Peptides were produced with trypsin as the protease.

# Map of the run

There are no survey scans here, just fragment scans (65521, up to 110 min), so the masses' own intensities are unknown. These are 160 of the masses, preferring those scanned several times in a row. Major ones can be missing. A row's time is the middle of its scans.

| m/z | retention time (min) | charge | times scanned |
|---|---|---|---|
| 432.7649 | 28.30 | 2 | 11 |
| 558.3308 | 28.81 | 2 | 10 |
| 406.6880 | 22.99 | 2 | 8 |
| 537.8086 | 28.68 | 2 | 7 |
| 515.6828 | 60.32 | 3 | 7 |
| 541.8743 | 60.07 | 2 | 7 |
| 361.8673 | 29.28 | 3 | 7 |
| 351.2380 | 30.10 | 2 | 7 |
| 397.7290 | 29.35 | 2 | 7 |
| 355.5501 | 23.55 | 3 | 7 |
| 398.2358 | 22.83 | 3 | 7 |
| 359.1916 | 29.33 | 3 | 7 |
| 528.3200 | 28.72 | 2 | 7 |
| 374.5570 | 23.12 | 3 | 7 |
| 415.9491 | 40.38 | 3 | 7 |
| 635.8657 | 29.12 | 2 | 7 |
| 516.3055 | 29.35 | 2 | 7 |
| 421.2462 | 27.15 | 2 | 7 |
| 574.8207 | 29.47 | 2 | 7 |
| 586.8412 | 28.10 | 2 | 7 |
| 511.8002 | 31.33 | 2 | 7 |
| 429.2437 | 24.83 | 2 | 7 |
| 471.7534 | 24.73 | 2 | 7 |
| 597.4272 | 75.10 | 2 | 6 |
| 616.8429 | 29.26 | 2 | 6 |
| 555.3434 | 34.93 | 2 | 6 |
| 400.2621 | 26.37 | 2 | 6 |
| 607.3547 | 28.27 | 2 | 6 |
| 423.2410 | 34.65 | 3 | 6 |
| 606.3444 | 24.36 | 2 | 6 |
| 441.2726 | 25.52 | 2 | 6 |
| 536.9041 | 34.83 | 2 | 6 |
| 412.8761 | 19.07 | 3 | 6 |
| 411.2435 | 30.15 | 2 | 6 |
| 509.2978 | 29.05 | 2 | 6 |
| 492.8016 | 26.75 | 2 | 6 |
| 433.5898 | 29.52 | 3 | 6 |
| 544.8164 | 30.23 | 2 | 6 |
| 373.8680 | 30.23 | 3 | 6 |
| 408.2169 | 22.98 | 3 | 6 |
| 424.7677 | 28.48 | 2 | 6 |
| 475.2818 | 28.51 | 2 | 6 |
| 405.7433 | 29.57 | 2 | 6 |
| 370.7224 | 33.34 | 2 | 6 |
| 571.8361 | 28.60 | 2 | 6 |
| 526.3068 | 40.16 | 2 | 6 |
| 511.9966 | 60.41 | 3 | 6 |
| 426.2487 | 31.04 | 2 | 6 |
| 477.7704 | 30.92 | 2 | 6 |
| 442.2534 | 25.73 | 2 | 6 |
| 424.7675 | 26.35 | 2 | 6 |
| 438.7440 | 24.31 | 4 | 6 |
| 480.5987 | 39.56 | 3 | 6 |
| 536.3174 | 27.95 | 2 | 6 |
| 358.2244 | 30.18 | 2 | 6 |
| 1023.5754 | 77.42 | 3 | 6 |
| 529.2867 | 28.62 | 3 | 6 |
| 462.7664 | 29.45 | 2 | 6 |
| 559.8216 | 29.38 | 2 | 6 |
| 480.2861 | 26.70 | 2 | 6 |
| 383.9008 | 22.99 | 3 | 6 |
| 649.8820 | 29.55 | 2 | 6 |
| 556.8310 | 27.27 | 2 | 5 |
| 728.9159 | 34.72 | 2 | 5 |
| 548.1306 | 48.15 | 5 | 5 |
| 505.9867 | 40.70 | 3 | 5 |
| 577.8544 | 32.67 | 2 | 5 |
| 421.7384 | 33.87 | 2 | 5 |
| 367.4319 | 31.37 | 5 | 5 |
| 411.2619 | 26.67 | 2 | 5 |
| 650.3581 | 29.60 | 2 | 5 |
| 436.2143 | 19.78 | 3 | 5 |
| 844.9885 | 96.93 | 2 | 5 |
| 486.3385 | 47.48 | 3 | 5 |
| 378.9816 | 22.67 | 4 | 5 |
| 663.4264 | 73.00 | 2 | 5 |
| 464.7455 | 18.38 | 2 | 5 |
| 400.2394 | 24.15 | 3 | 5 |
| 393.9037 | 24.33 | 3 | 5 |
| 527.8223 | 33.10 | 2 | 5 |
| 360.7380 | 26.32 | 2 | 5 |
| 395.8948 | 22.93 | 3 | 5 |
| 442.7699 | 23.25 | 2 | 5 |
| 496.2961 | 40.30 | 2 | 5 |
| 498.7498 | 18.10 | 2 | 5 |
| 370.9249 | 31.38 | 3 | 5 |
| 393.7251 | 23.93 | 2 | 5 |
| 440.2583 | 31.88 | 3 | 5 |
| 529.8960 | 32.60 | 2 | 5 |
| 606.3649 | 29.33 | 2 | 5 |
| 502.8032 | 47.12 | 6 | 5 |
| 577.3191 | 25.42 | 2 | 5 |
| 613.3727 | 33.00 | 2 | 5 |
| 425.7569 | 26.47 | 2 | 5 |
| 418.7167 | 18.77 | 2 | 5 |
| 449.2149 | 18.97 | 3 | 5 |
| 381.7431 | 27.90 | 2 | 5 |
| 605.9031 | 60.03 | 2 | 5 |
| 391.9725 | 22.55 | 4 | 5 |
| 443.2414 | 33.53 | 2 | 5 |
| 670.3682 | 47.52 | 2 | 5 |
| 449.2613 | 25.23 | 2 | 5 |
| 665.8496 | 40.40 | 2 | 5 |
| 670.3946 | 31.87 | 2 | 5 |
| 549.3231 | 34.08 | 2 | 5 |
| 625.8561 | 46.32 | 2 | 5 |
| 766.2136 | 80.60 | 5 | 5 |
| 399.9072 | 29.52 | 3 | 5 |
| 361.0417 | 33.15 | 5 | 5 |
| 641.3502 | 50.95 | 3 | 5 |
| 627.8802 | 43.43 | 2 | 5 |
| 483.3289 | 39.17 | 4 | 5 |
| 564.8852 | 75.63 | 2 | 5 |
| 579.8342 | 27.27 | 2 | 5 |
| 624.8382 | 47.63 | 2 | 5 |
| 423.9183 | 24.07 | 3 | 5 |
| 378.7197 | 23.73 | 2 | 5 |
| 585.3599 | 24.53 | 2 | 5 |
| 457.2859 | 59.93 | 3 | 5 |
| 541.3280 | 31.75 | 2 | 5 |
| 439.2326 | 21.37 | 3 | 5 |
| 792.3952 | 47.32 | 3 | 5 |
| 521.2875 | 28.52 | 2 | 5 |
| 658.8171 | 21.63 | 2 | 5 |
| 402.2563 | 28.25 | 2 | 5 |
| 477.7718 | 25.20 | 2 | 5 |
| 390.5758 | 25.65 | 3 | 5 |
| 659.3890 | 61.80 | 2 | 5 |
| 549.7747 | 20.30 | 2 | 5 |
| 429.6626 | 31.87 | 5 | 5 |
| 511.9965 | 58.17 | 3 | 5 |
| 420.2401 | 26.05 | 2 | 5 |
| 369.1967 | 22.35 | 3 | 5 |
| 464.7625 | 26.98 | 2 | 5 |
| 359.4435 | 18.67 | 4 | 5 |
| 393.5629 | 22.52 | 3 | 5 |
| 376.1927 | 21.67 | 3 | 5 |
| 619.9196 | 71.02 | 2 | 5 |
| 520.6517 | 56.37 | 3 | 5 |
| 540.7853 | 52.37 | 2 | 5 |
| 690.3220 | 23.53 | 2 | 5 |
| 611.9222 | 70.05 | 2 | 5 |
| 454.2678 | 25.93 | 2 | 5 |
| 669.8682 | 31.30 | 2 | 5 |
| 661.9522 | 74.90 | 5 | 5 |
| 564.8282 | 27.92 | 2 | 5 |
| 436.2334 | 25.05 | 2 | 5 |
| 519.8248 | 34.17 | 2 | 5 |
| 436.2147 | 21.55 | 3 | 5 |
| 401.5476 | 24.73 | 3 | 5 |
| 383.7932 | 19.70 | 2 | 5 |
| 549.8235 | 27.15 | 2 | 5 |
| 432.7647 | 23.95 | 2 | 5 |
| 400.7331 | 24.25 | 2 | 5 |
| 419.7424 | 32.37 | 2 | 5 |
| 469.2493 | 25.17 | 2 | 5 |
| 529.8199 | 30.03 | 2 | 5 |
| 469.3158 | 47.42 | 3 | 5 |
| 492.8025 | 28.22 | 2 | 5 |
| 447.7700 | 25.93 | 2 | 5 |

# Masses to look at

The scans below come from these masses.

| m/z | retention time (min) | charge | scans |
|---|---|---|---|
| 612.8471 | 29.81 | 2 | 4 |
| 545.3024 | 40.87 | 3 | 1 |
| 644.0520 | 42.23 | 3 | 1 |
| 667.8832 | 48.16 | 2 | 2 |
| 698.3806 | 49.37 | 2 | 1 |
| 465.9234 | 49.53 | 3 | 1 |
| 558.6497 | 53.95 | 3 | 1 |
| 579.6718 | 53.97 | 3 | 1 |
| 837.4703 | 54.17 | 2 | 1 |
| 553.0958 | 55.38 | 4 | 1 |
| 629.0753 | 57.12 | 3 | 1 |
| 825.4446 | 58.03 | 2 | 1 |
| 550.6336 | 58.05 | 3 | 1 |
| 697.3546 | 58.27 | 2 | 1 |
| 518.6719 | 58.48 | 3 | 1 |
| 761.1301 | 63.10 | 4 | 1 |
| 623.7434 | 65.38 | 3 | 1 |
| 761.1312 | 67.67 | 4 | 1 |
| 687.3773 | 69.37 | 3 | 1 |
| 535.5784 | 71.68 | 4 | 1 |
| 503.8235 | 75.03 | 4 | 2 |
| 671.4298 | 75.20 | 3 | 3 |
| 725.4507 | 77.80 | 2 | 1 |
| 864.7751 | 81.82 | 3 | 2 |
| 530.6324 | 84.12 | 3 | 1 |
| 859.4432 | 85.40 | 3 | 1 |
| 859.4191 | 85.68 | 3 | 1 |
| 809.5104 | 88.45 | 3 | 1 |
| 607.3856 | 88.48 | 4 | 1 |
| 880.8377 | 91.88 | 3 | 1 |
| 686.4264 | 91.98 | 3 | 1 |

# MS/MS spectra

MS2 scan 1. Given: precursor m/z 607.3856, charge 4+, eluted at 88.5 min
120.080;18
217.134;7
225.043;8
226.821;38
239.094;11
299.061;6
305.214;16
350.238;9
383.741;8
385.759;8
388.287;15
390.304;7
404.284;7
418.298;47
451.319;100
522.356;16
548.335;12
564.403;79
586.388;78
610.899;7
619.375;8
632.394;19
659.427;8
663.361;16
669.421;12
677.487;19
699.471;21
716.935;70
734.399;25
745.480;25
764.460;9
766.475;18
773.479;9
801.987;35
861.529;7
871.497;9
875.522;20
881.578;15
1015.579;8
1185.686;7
Fragment matches:
y1: 451.319
y2: 564.403
y3: 677.487
y5: 881.578
b1: 418.298
b3: 586.388
b4: 699.471
b7^2: 659.427
b8^2: 716.935
b9^2: 773.479
b10^2: 801.987
b11^2: 875.522
a1: 390.304
int(DK(tmtpro)): 548.335
int(ADK(tmtpro)): 619.375
int(DK(tmtpro)D): 663.361
int(ADK(tmtpro)D): 734.399
imm. F: 120.080
tag ion: 305.214
Likeliest peptide: (tmtpro)-LPAIADK(tmtpro)DIGFILK(tmtpro)
Posterior probability: 99%
Could also be: none in contention

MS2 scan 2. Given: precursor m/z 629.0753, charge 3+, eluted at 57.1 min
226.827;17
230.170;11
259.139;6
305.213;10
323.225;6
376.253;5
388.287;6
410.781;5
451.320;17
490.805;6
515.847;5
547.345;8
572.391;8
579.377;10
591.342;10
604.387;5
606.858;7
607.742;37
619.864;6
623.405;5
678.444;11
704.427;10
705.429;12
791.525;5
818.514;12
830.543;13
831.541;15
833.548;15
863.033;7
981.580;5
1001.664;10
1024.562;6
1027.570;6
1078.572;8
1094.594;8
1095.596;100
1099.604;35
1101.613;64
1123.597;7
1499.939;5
Fragment matches:
y1: 451.320
y2: 579.377
y3: 678.444
y4: 791.525
y6: 1001.664
b5^2: 604.387
parent-CH4SO^3: 607.742
tag ion: 305.213
Likeliest peptide: (tmtpro)-M(ox)K(tmtpro)PLIVQK(tmtpro)
Posterior probability: 90%
Could also be: none in contention

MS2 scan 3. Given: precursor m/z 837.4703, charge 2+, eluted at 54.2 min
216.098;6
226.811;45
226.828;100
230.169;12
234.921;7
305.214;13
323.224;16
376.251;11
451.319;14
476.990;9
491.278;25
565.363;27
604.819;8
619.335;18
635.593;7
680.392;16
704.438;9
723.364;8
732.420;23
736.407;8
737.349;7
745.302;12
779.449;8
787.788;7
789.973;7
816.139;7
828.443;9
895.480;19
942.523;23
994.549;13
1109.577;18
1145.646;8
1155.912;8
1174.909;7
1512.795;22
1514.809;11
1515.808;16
Fragment matches:
y1: 451.319
y2: 565.363
y3: 680.392
y4: 779.449
y5: 942.523
b1: 376.251
b2: 491.278
b3: 619.335
b4: 732.420
b5: 895.480
b6: 994.549
b7: 1109.577
tag ion: 305.214
Likeliest peptide: (tmtpro)-ADQIYVDNK(tmtpro)
Posterior probability: 99%
Could also be: none in contention

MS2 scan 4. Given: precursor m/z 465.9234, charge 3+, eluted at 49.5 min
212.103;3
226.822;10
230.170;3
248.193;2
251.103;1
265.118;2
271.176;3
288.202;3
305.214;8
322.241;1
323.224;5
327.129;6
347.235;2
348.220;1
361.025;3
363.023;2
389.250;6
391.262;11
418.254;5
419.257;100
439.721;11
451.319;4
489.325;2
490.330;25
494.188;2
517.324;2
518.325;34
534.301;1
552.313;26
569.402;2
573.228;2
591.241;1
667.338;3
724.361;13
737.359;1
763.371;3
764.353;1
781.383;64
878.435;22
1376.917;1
Fragment matches:
y2: 288.202
y3: 389.250
y4: 552.313
y5: 667.338
y6: 724.361
y7: 781.383
y8: 878.435
y8^2: 439.721
b1: 419.257
b2: 518.325
y2-NH3: 271.176
y4-H2O: 534.301
y7-H2O: 763.371
y7-NH3: 764.353
a1: 391.262
a2: 490.330
int(PGG): 212.103
int(YT): 265.118
int(PGGD): 327.129
int(PGGDYT): 591.241
tag ion: 305.214
Likeliest peptide: (tmtpro)-NVPGGDYTIR
Posterior probability: 99%
Could also be: none in contention

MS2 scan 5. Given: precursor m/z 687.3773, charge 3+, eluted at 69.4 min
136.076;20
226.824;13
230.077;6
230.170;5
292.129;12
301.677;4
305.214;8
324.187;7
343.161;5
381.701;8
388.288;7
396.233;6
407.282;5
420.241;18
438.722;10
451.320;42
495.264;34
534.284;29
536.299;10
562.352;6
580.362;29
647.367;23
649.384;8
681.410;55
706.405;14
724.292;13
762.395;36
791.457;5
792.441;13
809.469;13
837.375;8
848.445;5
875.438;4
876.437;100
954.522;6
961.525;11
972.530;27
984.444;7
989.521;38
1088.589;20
Fragment matches:
y1: 451.320
y2: 580.362
y3: 681.410
y4: 809.469
y5: 972.530
y6^2: 536.299
b1: 420.241
b2: 534.284
b3: 647.367
b4: 762.395
b5: 876.437
b6: 989.521
b7: 1088.589
y2-H2O: 562.352
y4-H2O: 791.457
y4-NH3: 792.441
y4-H2O^2: 396.233
y5-H2O: 954.522
a5: 848.445
a6: 961.525
int(DN): 230.077
int(YQ): 292.129
int(NLD): 343.161
imm. Y: 136.076
tag ion: 305.214
Likeliest peptide: (tmtpro)-N(deam)NLDNLVYQTEK(tmtpro)
Posterior probability: 95%
Could also be: none in contention

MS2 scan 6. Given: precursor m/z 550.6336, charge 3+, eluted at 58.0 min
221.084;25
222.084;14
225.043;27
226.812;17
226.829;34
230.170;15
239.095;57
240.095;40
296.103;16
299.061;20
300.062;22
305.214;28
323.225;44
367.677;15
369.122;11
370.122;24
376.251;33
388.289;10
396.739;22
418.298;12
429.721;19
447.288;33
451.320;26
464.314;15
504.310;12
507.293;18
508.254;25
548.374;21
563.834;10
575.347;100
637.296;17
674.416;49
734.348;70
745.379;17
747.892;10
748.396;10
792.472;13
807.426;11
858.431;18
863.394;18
Fragment matches:
y4: 508.254
y5: 637.296
y6: 734.348
y6^2: 367.677
y7: 863.394
b1: 376.251
b2: 447.288
b3: 575.347
b4: 674.416
tag ion: 305.214
Likeliest peptide: (tmtpro)-AAQVLEPEMTTR
Posterior probability: 99%
Could also be: none in contention

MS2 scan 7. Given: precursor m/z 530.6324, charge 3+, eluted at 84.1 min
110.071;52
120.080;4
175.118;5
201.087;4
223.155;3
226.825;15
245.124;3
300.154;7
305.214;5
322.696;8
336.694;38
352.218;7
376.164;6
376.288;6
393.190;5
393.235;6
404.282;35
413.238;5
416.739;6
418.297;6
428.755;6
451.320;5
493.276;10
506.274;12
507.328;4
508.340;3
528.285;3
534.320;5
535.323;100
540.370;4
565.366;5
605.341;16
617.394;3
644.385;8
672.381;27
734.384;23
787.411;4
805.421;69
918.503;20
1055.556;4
Fragment matches:
y1: 175.118
y3: 393.190
y4: 506.274
y5: 605.341
y6: 734.384
y7: 805.421
y8: 918.503
y9: 1055.556
y9^2: 528.285
b1: 404.282
b2: 535.323
b3: 672.381
b3^2: 336.694
b4^2: 393.235
b5^2: 428.755
b6^2: 493.276
y2-NH3: 245.124
y3-NH3: 376.164
y7-H2O: 787.411
a1: 376.288
a2: 507.328
a3: 644.385
int(AE): 201.087
int(AEV): 300.154
int(IAEV): 413.238
imm. H: 110.071
tag ion: 305.214
Likeliest peptide: (tmtpro)-VMHIAEVLMSR
Posterior probability: 99%
Could also be: none in contention

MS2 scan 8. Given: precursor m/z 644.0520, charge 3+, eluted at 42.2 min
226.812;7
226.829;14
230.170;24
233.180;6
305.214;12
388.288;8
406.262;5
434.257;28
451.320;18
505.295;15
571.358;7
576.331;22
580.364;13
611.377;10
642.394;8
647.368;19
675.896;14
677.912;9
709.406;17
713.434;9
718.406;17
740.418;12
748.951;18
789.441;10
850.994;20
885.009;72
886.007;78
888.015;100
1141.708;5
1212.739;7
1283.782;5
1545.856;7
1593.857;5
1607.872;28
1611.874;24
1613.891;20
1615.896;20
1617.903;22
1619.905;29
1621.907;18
Fragment matches:
y1: 451.320
y2: 580.364
y3: 709.406
y4: 1141.708
y4^2: 571.358
y5: 1212.739
y6: 1283.782
y6^2: 642.394
y7^2: 677.912
y8^2: 713.434
y9^2: 748.951
b1: 434.257
b2: 505.295
b3: 576.331
b4: 647.368
b5: 718.406
b6: 789.441
b7^2: 611.377
b8^2: 675.896
b9^2: 740.418
a1: 406.262
tag ion: 305.214
Likeliest peptide: (tmtpro)-EAAAAAK(tmtpro)EEK(tmtpro)
Posterior probability: 99%
Could also be: none in contention

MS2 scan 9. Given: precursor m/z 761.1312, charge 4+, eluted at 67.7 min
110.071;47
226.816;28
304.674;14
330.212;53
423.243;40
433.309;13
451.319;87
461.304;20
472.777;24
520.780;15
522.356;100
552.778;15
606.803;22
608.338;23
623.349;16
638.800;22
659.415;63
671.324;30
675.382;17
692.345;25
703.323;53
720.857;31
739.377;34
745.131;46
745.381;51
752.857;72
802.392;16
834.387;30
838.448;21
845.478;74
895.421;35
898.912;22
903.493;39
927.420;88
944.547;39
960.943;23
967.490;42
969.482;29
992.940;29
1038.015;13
Fragment matches:
y1: 451.319
y2: 522.356
y3: 659.415
y3^2: 330.212
y5: 845.478
y5^2: 423.243
y6: 944.547
y6^2: 472.777
y9^2: 623.349
y15^2: 969.482
y16^2: 1038.015
y16^3: 692.345
b2: 461.304
b3: 608.338
b4: 739.377
b5: 838.448
b6: 967.490
b7^2: 552.778
b9^2: 638.800
b10^2: 703.323
b11^2: 752.857
b12^2: 834.387
b13^2: 898.912
b14^2: 927.420
b15^2: 992.940
b4-CH4SO: 675.382
b6-CH4SO: 903.493
a2: 433.309
parent-CH4SO^4: 745.131
imm. H: 110.071
parent-CH4SO^4 13C: 745.381
Likeliest peptide: (tmtpro)-GVM(ox)MVEHGDEVYEGMIVGEHAK(tmtpro)
Posterior probability: 98%
Could also be: none in contention

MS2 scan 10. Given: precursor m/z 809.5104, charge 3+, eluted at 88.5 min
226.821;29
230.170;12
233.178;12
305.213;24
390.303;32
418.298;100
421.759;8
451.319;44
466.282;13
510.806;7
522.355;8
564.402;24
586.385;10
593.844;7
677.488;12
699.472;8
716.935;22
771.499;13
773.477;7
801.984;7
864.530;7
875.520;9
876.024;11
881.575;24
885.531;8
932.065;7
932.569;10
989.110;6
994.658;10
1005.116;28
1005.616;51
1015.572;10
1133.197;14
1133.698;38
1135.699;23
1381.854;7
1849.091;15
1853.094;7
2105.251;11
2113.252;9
The same neutral mass as scan 1, in a different charge state and at about the same time. Recurring here: scan 1's b8^2, b9^2, b10^2, b11^2, y1, y2, y3 and y5.
Fragment matches:
y1: 451.319
y2: 564.402
y3: 677.488
y5: 881.575
y6: 994.658
y8^2: 771.499
y10^2: 864.530
y13^2: 1005.116
b1: 418.298
b3: 586.385
b4: 699.472
b6: 885.531
b8^2: 716.935
b9^2: 773.477
b10^2: 801.984
b11^2: 875.520
b12^2: 932.065
a1: 390.303
tag ion: 305.213
b11^2 13C: 876.024
b12^2 13C: 932.569
y13^2 13C: 1005.616
Likeliest peptide: (tmtpro)-LPAIADK(tmtpro)DIGFILK(tmtpro)
Posterior probability: 99%
Could also be: none in contention

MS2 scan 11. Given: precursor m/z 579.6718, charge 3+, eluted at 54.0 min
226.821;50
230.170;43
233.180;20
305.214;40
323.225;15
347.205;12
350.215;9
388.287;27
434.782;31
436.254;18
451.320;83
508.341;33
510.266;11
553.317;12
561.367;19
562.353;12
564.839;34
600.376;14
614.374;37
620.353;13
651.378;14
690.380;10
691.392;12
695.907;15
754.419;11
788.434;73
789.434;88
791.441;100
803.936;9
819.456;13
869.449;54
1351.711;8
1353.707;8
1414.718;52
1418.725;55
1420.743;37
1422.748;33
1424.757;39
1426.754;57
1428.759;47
Fragment matches:
y3: 347.205
y4: 510.266
y7: 869.449
y8^2: 651.378
b1: 436.254
b2^2: 434.782
b4^2: 564.839
b5^2: 614.374
b6^2: 695.907
tag ion: 305.214
Likeliest peptide: (tmtpro)-MK(tmtpro)PYVYTAR
Posterior probability: 99%
Could also be: none in contention

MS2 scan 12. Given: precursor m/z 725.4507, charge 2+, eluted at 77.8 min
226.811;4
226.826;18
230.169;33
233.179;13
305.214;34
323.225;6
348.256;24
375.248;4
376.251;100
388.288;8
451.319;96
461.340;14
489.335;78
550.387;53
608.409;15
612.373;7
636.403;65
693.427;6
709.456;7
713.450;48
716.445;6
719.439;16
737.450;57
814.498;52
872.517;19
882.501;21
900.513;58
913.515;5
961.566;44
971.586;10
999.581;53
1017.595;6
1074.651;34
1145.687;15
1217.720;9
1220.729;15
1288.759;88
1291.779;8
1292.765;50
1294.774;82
Fragment matches:
y1: 451.319
y2: 550.387
y3: 713.450
y4: 814.498
y5: 961.566
y6: 1074.651
b1: 376.251
b2: 489.335
b3: 636.403
b4: 737.450
b5: 900.513
b6: 999.581
b4-H2O: 719.439
b5-H2O: 882.501
a1: 348.256
a2: 461.340
a3: 608.409
a4: 709.456
a5: 872.517
a6: 971.586
parent-H2O^2: 716.445
tag ion: 305.214
Likeliest peptide: (tmtpro)-ALFTYVK(tmtpro)
Posterior probability: 99%
Could also be: none in contention

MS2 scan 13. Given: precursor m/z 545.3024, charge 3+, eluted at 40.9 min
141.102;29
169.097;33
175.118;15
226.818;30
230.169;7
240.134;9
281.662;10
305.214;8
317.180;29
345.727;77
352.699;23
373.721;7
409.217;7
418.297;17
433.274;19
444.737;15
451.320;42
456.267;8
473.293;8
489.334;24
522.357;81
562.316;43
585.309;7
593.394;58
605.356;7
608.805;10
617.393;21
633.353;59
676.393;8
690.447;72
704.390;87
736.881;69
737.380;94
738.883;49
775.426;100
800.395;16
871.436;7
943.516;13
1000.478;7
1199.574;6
Fragment matches:
y1: 175.118
y4: 473.293
y7^2: 409.217
y8^2: 444.737
y11^2: 608.805
b1: 418.297
b2: 489.334
b3: 617.393
y4-NH3: 456.267
y5-NH3: 585.309
y7-NH3: 800.395
y8-NH3: 871.436
y9-NH3: 1000.478
y11-NH3: 1199.574
tag ion: 305.214
Likeliest peptide: (tmtpro)-LAQEASQEAARR
Posterior probability: 90%
Could also be: none in contention

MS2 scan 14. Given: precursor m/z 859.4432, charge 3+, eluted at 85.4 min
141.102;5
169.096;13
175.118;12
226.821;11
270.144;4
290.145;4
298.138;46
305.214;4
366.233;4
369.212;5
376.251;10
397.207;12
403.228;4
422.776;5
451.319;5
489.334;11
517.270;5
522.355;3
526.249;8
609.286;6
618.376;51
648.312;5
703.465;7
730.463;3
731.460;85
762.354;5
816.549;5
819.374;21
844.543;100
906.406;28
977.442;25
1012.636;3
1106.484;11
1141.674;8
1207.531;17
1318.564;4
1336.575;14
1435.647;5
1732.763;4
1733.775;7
Fragment matches:
y1: 175.118
y2: 290.145
y3: 403.228
y4: 517.270
y5: 648.312
y6: 762.354
y7: 819.374
y8: 906.406
y9: 977.442
y10: 1106.484
y11: 1207.531
y12: 1336.575
y13: 1435.647
y16: 1732.763
b1: 376.251
b2: 489.334
b3: 618.376
b4: 731.460
b5: 844.543
b7: 1012.636
b8: 1141.674
y12-H2O: 1318.564
a4: 703.465
a5: 816.549
int(PA-CO): 141.102
int(PA): 169.096
int(PAE): 298.138
int(PAEV): 397.207
int(PAEVE): 526.249
tag ion: 305.214
y16 13C: 1733.775
Likeliest peptide: (tmtpro)-ALEIIPAEVETEASGNMNLDR
Posterior probability: 99%
Could also be: none in contention

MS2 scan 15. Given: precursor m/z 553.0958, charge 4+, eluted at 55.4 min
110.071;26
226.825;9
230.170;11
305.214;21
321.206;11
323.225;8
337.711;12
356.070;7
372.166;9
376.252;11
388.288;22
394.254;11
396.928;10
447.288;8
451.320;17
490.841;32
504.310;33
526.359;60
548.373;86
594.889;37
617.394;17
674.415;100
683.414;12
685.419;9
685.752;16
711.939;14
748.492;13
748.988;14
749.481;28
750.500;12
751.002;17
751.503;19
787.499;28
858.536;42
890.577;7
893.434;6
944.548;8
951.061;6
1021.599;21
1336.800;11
Fragment matches:
y1: 451.320
y2: 548.373
y3^2: 490.841
y4^2: 526.359
y5^2: 594.889
y5^3: 396.928
y7^2: 711.939
b1: 376.252
b2: 447.288
b3: 504.310
b4: 617.394
b5: 674.415
b6: 787.499
b7: 858.536
b8: 1021.599
int(AYH): 372.166
imm. H: 110.071
tag ion: 305.214
Likeliest peptide: (tmtpro)-AAGLGIAYHAK(tmtpro)PK(tmtpro)
Posterior probability: 99%
Could also be: none in contention

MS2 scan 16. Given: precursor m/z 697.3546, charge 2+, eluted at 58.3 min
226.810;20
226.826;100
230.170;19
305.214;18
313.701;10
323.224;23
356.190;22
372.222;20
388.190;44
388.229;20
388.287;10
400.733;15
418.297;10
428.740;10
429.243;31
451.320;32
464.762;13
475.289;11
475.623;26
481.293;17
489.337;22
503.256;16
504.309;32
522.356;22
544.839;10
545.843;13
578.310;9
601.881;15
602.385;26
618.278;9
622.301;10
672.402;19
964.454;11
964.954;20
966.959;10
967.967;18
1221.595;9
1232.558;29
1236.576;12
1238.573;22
Fragment matches:
y3: 388.229
y4: 503.256
y5: 618.278
tag ion: 305.214
Likeliest peptide: (tmtpro)-WGIDDDNVR
Posterior probability: 90%
Could also be: none in contention

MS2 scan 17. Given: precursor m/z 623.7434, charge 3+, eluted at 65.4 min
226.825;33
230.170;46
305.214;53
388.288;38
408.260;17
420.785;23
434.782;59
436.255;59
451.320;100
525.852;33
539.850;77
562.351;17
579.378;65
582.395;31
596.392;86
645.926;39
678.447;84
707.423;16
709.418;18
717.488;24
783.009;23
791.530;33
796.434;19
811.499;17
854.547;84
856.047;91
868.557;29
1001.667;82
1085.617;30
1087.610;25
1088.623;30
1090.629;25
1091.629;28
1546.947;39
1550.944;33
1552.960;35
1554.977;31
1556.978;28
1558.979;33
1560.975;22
Relative to scan 2, this peptide measures about 16.00 Da lighter. Recurring here: scan 2's y1, y2, y3, y4 and y6. Moved by the same mass, divided by the ion's charge: that scan's b5^2 to 596.392.
Fragment matches:
y1: 451.320
y2: 579.378
y3: 678.447
y4: 791.530
y6: 1001.667
y7^2: 717.488
b1: 436.255
b2: 868.557
b2^2: 434.782
b4^2: 539.850
b5^2: 596.392
b6^2: 645.926
y2-NH3: 562.351
a1: 408.260
tag ion: 305.214
Likeliest peptide: (tmtpro)-MK(tmtpro)PLIVQK(tmtpro)
Posterior probability: 99%
Could also be: none in contention

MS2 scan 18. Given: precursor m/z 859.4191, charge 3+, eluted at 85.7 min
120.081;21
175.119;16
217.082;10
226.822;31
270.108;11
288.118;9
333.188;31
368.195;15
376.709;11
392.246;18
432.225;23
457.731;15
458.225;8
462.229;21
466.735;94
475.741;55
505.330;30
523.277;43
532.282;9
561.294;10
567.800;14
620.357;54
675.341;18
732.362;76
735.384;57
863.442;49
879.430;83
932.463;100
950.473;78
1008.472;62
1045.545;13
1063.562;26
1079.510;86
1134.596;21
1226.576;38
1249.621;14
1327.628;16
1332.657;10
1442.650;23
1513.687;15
Fragment matches:
y1: 175.119
y3: 333.188
y4: 462.229
y5: 561.294
y6: 675.341
y7: 732.362
y8: 879.430
y9: 1008.472
y10: 1079.510
y11: 1226.576
y12: 1327.628
y13: 1442.650
y14: 1513.687
b1: 392.246
b2: 505.330
b3: 620.357
b4: 735.384
b5: 863.442
b6: 950.473
b7: 1063.562
b8: 1134.596
b9: 1249.621
b6-H2O: 932.463
b7-H2O: 1045.545
b10-H2O: 1332.657
int(DT): 217.082
int(ADT-H2O): 270.108
int(ADT): 288.118
imm. F: 120.081
Likeliest peptide: (tmtpro)-SLDDQSLADTFAEFGNVESAR
Posterior probability: 99%
Could also be: none in contention

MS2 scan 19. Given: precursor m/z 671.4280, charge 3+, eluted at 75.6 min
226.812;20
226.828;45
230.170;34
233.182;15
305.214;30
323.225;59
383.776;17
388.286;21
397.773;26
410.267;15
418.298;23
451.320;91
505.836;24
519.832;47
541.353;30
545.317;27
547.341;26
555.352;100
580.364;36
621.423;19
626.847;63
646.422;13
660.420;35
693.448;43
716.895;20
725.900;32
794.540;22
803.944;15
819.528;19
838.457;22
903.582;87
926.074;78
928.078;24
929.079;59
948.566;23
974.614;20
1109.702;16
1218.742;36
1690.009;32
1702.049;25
Fragment matches:
y1: 451.320
y2: 580.364
y3: 693.448
y5: 903.582
y6: 974.614
y8: 1218.742
b2: 794.540
b2^2: 397.773
b4^2: 519.832
b5: 1109.702
b5^2: 555.352
b7^2: 660.420
tag ion: 305.214
Likeliest peptide: (tmtpro)-GK(tmtpro)PFAPLLEK(tmtpro)
Posterior probability: 99%
Could also be: none in contention

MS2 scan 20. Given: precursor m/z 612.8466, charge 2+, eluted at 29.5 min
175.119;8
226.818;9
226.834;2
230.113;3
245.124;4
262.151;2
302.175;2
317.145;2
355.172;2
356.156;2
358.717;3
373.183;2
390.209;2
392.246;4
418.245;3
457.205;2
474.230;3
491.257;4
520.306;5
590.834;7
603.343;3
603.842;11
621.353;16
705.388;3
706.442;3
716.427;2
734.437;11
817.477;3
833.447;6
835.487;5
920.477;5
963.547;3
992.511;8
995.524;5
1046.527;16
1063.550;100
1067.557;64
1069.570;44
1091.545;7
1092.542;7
Fragment matches:
y1: 175.119
y2: 262.151
y3: 390.209
y4: 491.257
y6: 705.388
y7: 833.447
b1: 392.246
b2: 520.306
b3: 621.353
b4: 734.437
b5: 835.487
b6: 963.547
y2-NH3: 245.124
y3-NH3: 373.183
y4-NH3: 474.230
b3-H2O: 603.343
b4-H2O: 716.427
b5-H2O: 817.477
a4: 706.442
parent-H2O^2: 603.842
int(TQS): 317.145
Likeliest peptide: (tmtpro)-SQTITQSR
Posterior probability: 99%
Could also be: none in contention

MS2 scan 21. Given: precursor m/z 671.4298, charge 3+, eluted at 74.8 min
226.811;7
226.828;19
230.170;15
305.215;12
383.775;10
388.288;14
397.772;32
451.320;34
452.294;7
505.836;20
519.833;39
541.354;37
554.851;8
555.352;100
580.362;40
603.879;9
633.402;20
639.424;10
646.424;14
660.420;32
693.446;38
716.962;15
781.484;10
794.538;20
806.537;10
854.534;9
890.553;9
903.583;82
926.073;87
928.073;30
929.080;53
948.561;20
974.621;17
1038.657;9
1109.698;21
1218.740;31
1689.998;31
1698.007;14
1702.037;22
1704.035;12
The same precursor as scan 19. Recurring here: scan 19's b5^2, b7^2, y1, y2, y3, y5, y6 and y8.
Fragment matches:
y1: 451.320
y2: 580.362
y3: 693.446
y4: 806.537
y5: 903.583
y5^2: 452.294
y6: 974.621
y8: 1218.740
b2: 794.538
b2^2: 397.772
b4: 1038.657
b4^2: 519.833
b5: 1109.698
b5^2: 555.352
b6^2: 603.879
b7^2: 660.420
b8^2: 716.962
b9^2: 781.484
tag ion: 305.215
Likeliest peptide: (tmtpro)-GK(tmtpro)PFAPLLEK(tmtpro)
Posterior probability: 99%
Could also be: none in contention

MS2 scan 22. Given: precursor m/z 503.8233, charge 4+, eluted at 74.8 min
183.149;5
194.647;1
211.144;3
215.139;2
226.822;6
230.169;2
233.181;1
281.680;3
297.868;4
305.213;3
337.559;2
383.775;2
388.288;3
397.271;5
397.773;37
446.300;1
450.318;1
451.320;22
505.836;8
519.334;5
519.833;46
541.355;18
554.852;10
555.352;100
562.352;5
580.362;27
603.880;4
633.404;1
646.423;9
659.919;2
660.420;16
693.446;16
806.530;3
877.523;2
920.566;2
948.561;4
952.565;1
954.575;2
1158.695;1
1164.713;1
Same neutral mass as scan 19, at another charge. The peaks in common include that scan's b2^2, b4^2, b5^2, b7^2, y1, y2 and y3.
Fragment matches:
y1: 451.320
y2: 580.362
y3: 693.446
y4: 806.530
b2^2: 397.773
b3^2: 446.300
b4^2: 519.833
b5^2: 555.352
b6^2: 603.880
b7^2: 660.420
y2-H2O: 562.352
y2-H2O^2: 281.680
int(PL-CO): 183.149
int(PL): 211.144
tag ion: 305.213
Likeliest peptide: (tmtpro)-GK(tmtpro)PFAPLLEK(tmtpro)
Posterior probability: 99%
Could also be: none in contention

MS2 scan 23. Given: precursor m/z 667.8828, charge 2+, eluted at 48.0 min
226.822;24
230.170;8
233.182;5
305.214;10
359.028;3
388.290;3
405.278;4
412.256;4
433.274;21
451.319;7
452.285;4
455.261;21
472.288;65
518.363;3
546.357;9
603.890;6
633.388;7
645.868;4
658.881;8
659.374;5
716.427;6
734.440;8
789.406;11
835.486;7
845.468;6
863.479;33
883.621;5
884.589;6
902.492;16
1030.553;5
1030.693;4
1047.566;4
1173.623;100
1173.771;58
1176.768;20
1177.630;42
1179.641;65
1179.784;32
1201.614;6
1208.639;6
Fragment matches:
y4: 472.288
y7: 789.406
y8: 902.492
b1: 433.274
b2: 546.357
b3: 633.388
b4: 734.440
b5: 863.479
b7: 1047.566
y4-NH3: 455.261
b4-H2O: 716.427
b5-H2O: 845.468
a1: 405.278
a2: 518.363
a5: 835.486
parent-H2O^2: 658.881
parent-NH3^2: 659.374
tag ion: 305.214
Likeliest peptide: (tmtpro)-QLSTEPSLR
Posterior probability: 99%
Could also be: none in contention

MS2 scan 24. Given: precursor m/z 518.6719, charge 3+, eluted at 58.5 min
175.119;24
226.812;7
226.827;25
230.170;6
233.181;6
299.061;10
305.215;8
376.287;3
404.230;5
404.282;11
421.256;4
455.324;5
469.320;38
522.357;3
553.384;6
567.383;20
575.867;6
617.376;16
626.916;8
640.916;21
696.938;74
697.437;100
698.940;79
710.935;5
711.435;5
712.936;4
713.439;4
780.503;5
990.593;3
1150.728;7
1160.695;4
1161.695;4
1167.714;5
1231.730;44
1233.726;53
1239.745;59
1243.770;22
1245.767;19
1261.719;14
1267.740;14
Fragment matches:
y1: 175.119
y3: 421.256
y5: 617.376
y7: 1150.728
y7^2: 575.867
b1: 404.282
b3^2: 469.320
b5^2: 567.383
b6^2: 640.916
y3-NH3: 404.230
a1: 376.287
tag ion: 305.215
Likeliest peptide: (tmtpro)-VTK(tmtpro)PVFVR
Posterior probability: 95%
Could also be: none in contention

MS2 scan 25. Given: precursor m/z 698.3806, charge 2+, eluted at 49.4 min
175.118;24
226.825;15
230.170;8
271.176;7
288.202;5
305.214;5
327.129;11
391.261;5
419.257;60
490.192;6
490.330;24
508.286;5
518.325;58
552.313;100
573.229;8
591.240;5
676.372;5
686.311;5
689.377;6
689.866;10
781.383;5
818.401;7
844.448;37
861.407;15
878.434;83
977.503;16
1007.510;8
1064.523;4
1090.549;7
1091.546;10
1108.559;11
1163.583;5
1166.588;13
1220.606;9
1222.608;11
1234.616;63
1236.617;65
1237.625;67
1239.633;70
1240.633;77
The same neutral mass as scan 4, in a different charge state and at about the same time. Shared peaks include that scan's b1, b2, y2, y4, y7 and y8.
Fragment matches:
y1: 175.118
y2: 288.202
y4: 552.313
y7: 781.383
y8: 878.434
y9: 977.503
b1: 419.257
b2: 518.325
b6: 844.448
b7: 1007.510
b8: 1108.559
y2-NH3: 271.176
y8-NH3: 861.407
b8-H2O: 1090.549
a1: 391.261
a2: 490.330
parent-H2O^2: 689.377
parent-NH3^2: 689.866
int(PGGD): 327.129
int(PGGDY): 490.192
int(PGGDYT): 591.240
tag ion: 305.214
Likeliest peptide: (tmtpro)-NVPGGDYTIR
Posterior probability: 99%
Could also be: none in contention

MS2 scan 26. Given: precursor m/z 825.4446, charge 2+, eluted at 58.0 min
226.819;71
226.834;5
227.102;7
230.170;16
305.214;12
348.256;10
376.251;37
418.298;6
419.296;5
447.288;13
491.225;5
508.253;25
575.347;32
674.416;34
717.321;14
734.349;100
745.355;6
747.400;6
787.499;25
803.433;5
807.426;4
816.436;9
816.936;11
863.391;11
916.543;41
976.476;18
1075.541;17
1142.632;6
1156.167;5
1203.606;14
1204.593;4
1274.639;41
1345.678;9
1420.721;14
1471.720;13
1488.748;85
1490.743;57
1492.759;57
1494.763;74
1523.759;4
The same neutral mass as scan 6, at another charge and at about the same time. Recurring here: that scan's b1, b2, b3, b4, y4, y6 and y7.
Fragment matches:
y4: 508.253
y6: 734.349
y7: 863.391
y8: 976.476
y9: 1075.541
y10: 1203.606
y11: 1274.639
b1: 376.251
b2: 447.288
b3: 575.347
b4: 674.416
b5: 787.499
b6: 916.543
b8: 1142.632
y4-NH3: 491.225
y6-NH3: 717.321
a1: 348.256
a2: 419.296
parent-H2O^2: 816.436
parent-NH3^2: 816.936
int(EP): 227.102
tag ion: 305.214
Likeliest peptide: (tmtpro)-AAQVLEPEMTTR
Posterior probability: 99%
Could also be: none in contention

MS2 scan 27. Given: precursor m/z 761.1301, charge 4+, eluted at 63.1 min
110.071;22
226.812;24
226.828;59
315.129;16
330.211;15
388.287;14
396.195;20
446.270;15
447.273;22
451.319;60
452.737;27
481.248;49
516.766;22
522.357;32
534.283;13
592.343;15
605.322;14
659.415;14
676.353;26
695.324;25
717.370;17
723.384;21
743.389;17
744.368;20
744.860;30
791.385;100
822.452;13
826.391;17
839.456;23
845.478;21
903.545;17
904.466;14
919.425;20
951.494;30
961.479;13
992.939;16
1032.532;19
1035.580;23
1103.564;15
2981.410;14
The same precursor as scan 9, but 5 min earlier. A modification may sit on another residue here, which would move the fragments between the two sites. The peaks in common include scan 9's b15^2, y1, y2, y3, y3^2 and y5.
Fragment matches:
y1: 451.319
y2: 522.357
y3: 659.415
y3^2: 330.211
y5: 845.478
b3: 592.343
b4: 723.384
b5: 822.452
b6: 951.494
b10^2: 695.324
b11^2: 744.860
b12^2: 826.391
b14^2: 919.425
b15^2: 992.939
imm. H: 110.071
Likeliest peptide: (tmtpro)-GVMMVEHGDEVYEGM(ox)IVGEHAK(tmtpro)
Posterior probability: 99%
Could also be: none in contention

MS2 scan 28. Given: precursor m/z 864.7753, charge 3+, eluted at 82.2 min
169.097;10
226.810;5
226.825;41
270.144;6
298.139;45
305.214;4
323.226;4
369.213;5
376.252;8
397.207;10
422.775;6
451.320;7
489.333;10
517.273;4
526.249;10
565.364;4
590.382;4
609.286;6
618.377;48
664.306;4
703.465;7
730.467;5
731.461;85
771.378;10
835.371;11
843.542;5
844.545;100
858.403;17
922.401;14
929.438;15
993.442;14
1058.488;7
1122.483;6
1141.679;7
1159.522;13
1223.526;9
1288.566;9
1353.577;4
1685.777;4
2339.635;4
Compared with scan 14, the neutral mass is about 16.00 Da heavier. Recurring here: that scan's b1, b2, b3, b4, b5, b8 and y4. Moved by the same mass: that scan's y5 to 664.306, y7 to 835.371, y8 to 922.401, y9 to 993.442, y10 to 1122.483.
Fragment matches:
y4: 517.273
y5: 664.306
y7: 835.371
y8: 922.401
y9: 993.442
y10: 1122.483
y11: 1223.526
b1: 376.252
b2: 489.333
b3: 618.377
b4: 731.461
b5: 844.545
b8: 1141.679
y7-CH4SO: 771.378
y8-CH4SO: 858.403
y9-CH4SO: 929.438
y10-CH4SO: 1058.488
y12-CH4SO: 1288.566
a3: 590.382
a4: 703.465
int(PA): 169.097
int(PAE): 298.139
int(PAEV): 397.207
int(PAEVE): 526.249
tag ion: 305.214
Likeliest peptide: (tmtpro)-ALEIIPAEVETEASGNM(ox)NLDR
Posterior probability: 99%
Could also be: none in contention

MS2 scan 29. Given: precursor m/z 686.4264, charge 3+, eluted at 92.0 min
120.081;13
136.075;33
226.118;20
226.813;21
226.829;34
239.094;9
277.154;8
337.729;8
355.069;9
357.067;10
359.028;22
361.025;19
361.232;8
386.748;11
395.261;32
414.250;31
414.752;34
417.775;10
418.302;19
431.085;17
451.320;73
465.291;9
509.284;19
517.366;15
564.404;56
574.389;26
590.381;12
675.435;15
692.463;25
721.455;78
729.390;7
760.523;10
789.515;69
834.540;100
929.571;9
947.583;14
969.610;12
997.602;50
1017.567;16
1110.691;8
Fragment matches:
y1: 451.320
y2: 564.404
y3: 692.463
y4: 789.515
y4^2: 395.261
y6: 947.583
b1: 418.302
b2: 517.366
b3: 574.389
b4: 721.455
b5: 834.540
b6: 997.602
b7: 1110.691
y3-NH3: 675.435
y4-NH3^2: 386.748
y6-H2O: 929.571
y6-H2O^2: 465.291
a6: 969.610
int(PQ): 226.118
int(LY): 277.154
imm. F: 120.081
imm. Y: 136.075
Likeliest peptide: (tmtpro)-IVGFLYLGTPQLK(tmtpro)
Posterior probability: 99%
Could also be: none in contention

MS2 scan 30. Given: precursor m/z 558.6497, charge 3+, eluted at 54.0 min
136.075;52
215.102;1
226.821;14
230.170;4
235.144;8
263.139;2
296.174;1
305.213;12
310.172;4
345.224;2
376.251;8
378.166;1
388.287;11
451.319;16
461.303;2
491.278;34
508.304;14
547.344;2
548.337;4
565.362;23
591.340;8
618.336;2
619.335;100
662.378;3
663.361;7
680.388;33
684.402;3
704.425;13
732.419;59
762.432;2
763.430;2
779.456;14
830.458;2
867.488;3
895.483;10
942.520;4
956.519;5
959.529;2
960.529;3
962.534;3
The same neutral mass as scan 3, at another charge and at about the same time. Shared peaks include scan 3's b3, b4, b5, y1, y2, y3, y4 and y5.
Fragment matches:
y1: 451.319
y2: 565.362
y3: 680.388
y4: 779.456
y5: 942.520
b1: 376.251
b2: 491.278
b3: 619.335
b4: 732.419
b5: 895.483
y2-NH3: 548.337
y3-H2O: 662.378
y3-NH3: 663.361
y4-NH3: 762.432
a3: 591.340
a4: 704.425
a5: 867.488
int(VD): 215.102
int(YV-CO): 235.144
int(YV): 263.139
int(YVD): 378.166
imm. Y: 136.075
tag ion: 305.213
Likeliest peptide: (tmtpro)-ADQIYVDNK(tmtpro)
Posterior probability: 99%
Could also be: none in contention

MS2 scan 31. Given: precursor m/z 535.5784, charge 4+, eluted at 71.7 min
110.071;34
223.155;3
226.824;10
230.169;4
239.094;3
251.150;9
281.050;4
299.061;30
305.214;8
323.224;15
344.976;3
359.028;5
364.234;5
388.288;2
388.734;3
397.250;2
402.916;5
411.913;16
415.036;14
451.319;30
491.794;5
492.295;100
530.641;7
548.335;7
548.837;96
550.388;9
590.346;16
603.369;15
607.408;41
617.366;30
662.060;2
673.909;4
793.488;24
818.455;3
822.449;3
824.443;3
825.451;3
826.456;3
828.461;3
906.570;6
Fragment matches:
y1: 451.319
y2: 550.388
y3: 607.408
y4: 793.488
y4^2: 397.250
y5: 906.570
b3^2: 492.295
b4^2: 548.837
b5^2: 617.366
b5^3: 411.913
b6^2: 673.909
b8^3: 530.641
y4-NH3^2: 388.734
int(IH-CO): 223.155
int(IH): 251.150
int(IHL): 364.234
int(K(tmtpro)D): 548.335
imm. H: 110.071
tag ion: 305.214
Likeliest peptide: (tmtpro)-MK(tmtpro)DIHLWGVK(tmtpro)
Posterior probability: 99%
Could also be: none in contention

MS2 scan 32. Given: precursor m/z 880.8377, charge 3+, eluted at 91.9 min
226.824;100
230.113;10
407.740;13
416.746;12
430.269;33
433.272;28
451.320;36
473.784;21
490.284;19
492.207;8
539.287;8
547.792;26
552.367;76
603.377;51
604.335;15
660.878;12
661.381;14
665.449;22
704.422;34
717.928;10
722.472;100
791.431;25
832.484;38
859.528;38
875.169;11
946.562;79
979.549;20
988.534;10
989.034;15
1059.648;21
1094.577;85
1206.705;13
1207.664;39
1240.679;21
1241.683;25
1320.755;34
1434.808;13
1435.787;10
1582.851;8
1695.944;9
Fragment matches:
y1: 451.320
y2: 552.367
y3: 665.449
y4: 722.472
y5: 859.528
y5^2: 430.269
y6: 946.562
y6^2: 473.784
y7: 1059.648
y8: 1206.705
y9^2: 660.878
b1: 433.272
b3: 603.377
b4: 704.422
b5: 832.484
b6: 979.549
b7: 1094.577
b8: 1207.664
b9: 1320.755
b15^2: 988.534
parent-NH3^3: 875.169
int(TQ): 230.113
int(TQFD): 492.207
y9^2 13C: 661.381
b15^2 13C: 989.034
Likeliest peptide: (tmtpro)-QGLTQFDIINFISHGITK(tmtpro)
Posterior probability: 99%
Could also be: none in contention

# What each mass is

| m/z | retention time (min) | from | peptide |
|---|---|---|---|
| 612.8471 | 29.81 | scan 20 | (tmtpro)-SQTITQSR |
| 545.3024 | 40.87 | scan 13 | (tmtpro)-LAQEASQEAARR |
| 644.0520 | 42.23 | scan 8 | (tmtpro)-EAAAAAK(tmtpro)EEK(tmtpro) |
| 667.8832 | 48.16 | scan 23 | (tmtpro)-QLSTEPSLR |
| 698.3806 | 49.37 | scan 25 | (tmtpro)-NVPGGDYTIR |
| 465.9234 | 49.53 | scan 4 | (tmtpro)-NVPGGDYTIR |
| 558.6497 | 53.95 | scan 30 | (tmtpro)-ADQIYVDNK(tmtpro) |
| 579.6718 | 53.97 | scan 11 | (tmtpro)-MK(tmtpro)PYVYTAR |
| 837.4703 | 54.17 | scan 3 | (tmtpro)-ADQIYVDNK(tmtpro) |
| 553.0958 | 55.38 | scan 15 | (tmtpro)-AAGLGIAYHAK(tmtpro)PK(tmtpro) |
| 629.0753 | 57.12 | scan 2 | (tmtpro)-M(ox)K(tmtpro)PLIVQK(tmtpro) |
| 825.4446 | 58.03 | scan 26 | (tmtpro)-AAQVLEPEMTTR |
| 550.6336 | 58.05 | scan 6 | (tmtpro)-AAQVLEPEMTTR |
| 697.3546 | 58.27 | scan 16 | (tmtpro)-WGIDDDNVR |
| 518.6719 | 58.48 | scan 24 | (tmtpro)-VTK(tmtpro)PVFVR |
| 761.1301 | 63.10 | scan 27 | (tmtpro)-GVMMVEHGDEVYEGM(ox)IVGEHAK(tmtpro) |
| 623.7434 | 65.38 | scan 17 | (tmtpro)-MK(tmtpro)PLIVQK(tmtpro) |
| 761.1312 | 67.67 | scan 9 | (tmtpro)-GVM(ox)MVEHGDEVYEGMIVGEHAK(tmtpro) |
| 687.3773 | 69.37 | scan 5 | (tmtpro)-N(deam)NLDNLVYQTEK(tmtpro) |
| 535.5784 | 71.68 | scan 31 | (tmtpro)-MK(tmtpro)DIHLWGVK(tmtpro) |
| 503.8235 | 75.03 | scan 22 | (tmtpro)-GK(tmtpro)PFAPLLEK(tmtpro) |
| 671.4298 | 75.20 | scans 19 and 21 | (tmtpro)-GK(tmtpro)PFAPLLEK(tmtpro) |
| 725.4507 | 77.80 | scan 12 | (tmtpro)-ALFTYVK(tmtpro) |
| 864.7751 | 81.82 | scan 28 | (tmtpro)-ALEIIPAEVETEASGNM(ox)NLDR |
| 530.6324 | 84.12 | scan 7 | (tmtpro)-VMHIAEVLMSR |
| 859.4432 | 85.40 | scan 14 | (tmtpro)-ALEIIPAEVETEASGNMNLDR |
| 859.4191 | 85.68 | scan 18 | (tmtpro)-SLDDQSLADTFAEFGNVESAR |
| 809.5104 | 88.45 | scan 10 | (tmtpro)-LPAIADK(tmtpro)DIGFILK(tmtpro) |
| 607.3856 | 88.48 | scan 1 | (tmtpro)-LPAIADK(tmtpro)DIGFILK(tmtpro) |
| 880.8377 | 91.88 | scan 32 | (tmtpro)-QGLTQFDIINFISHGITK(tmtpro) |
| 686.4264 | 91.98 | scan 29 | (tmtpro)-IVGFLYLGTPQLK(tmtpro) |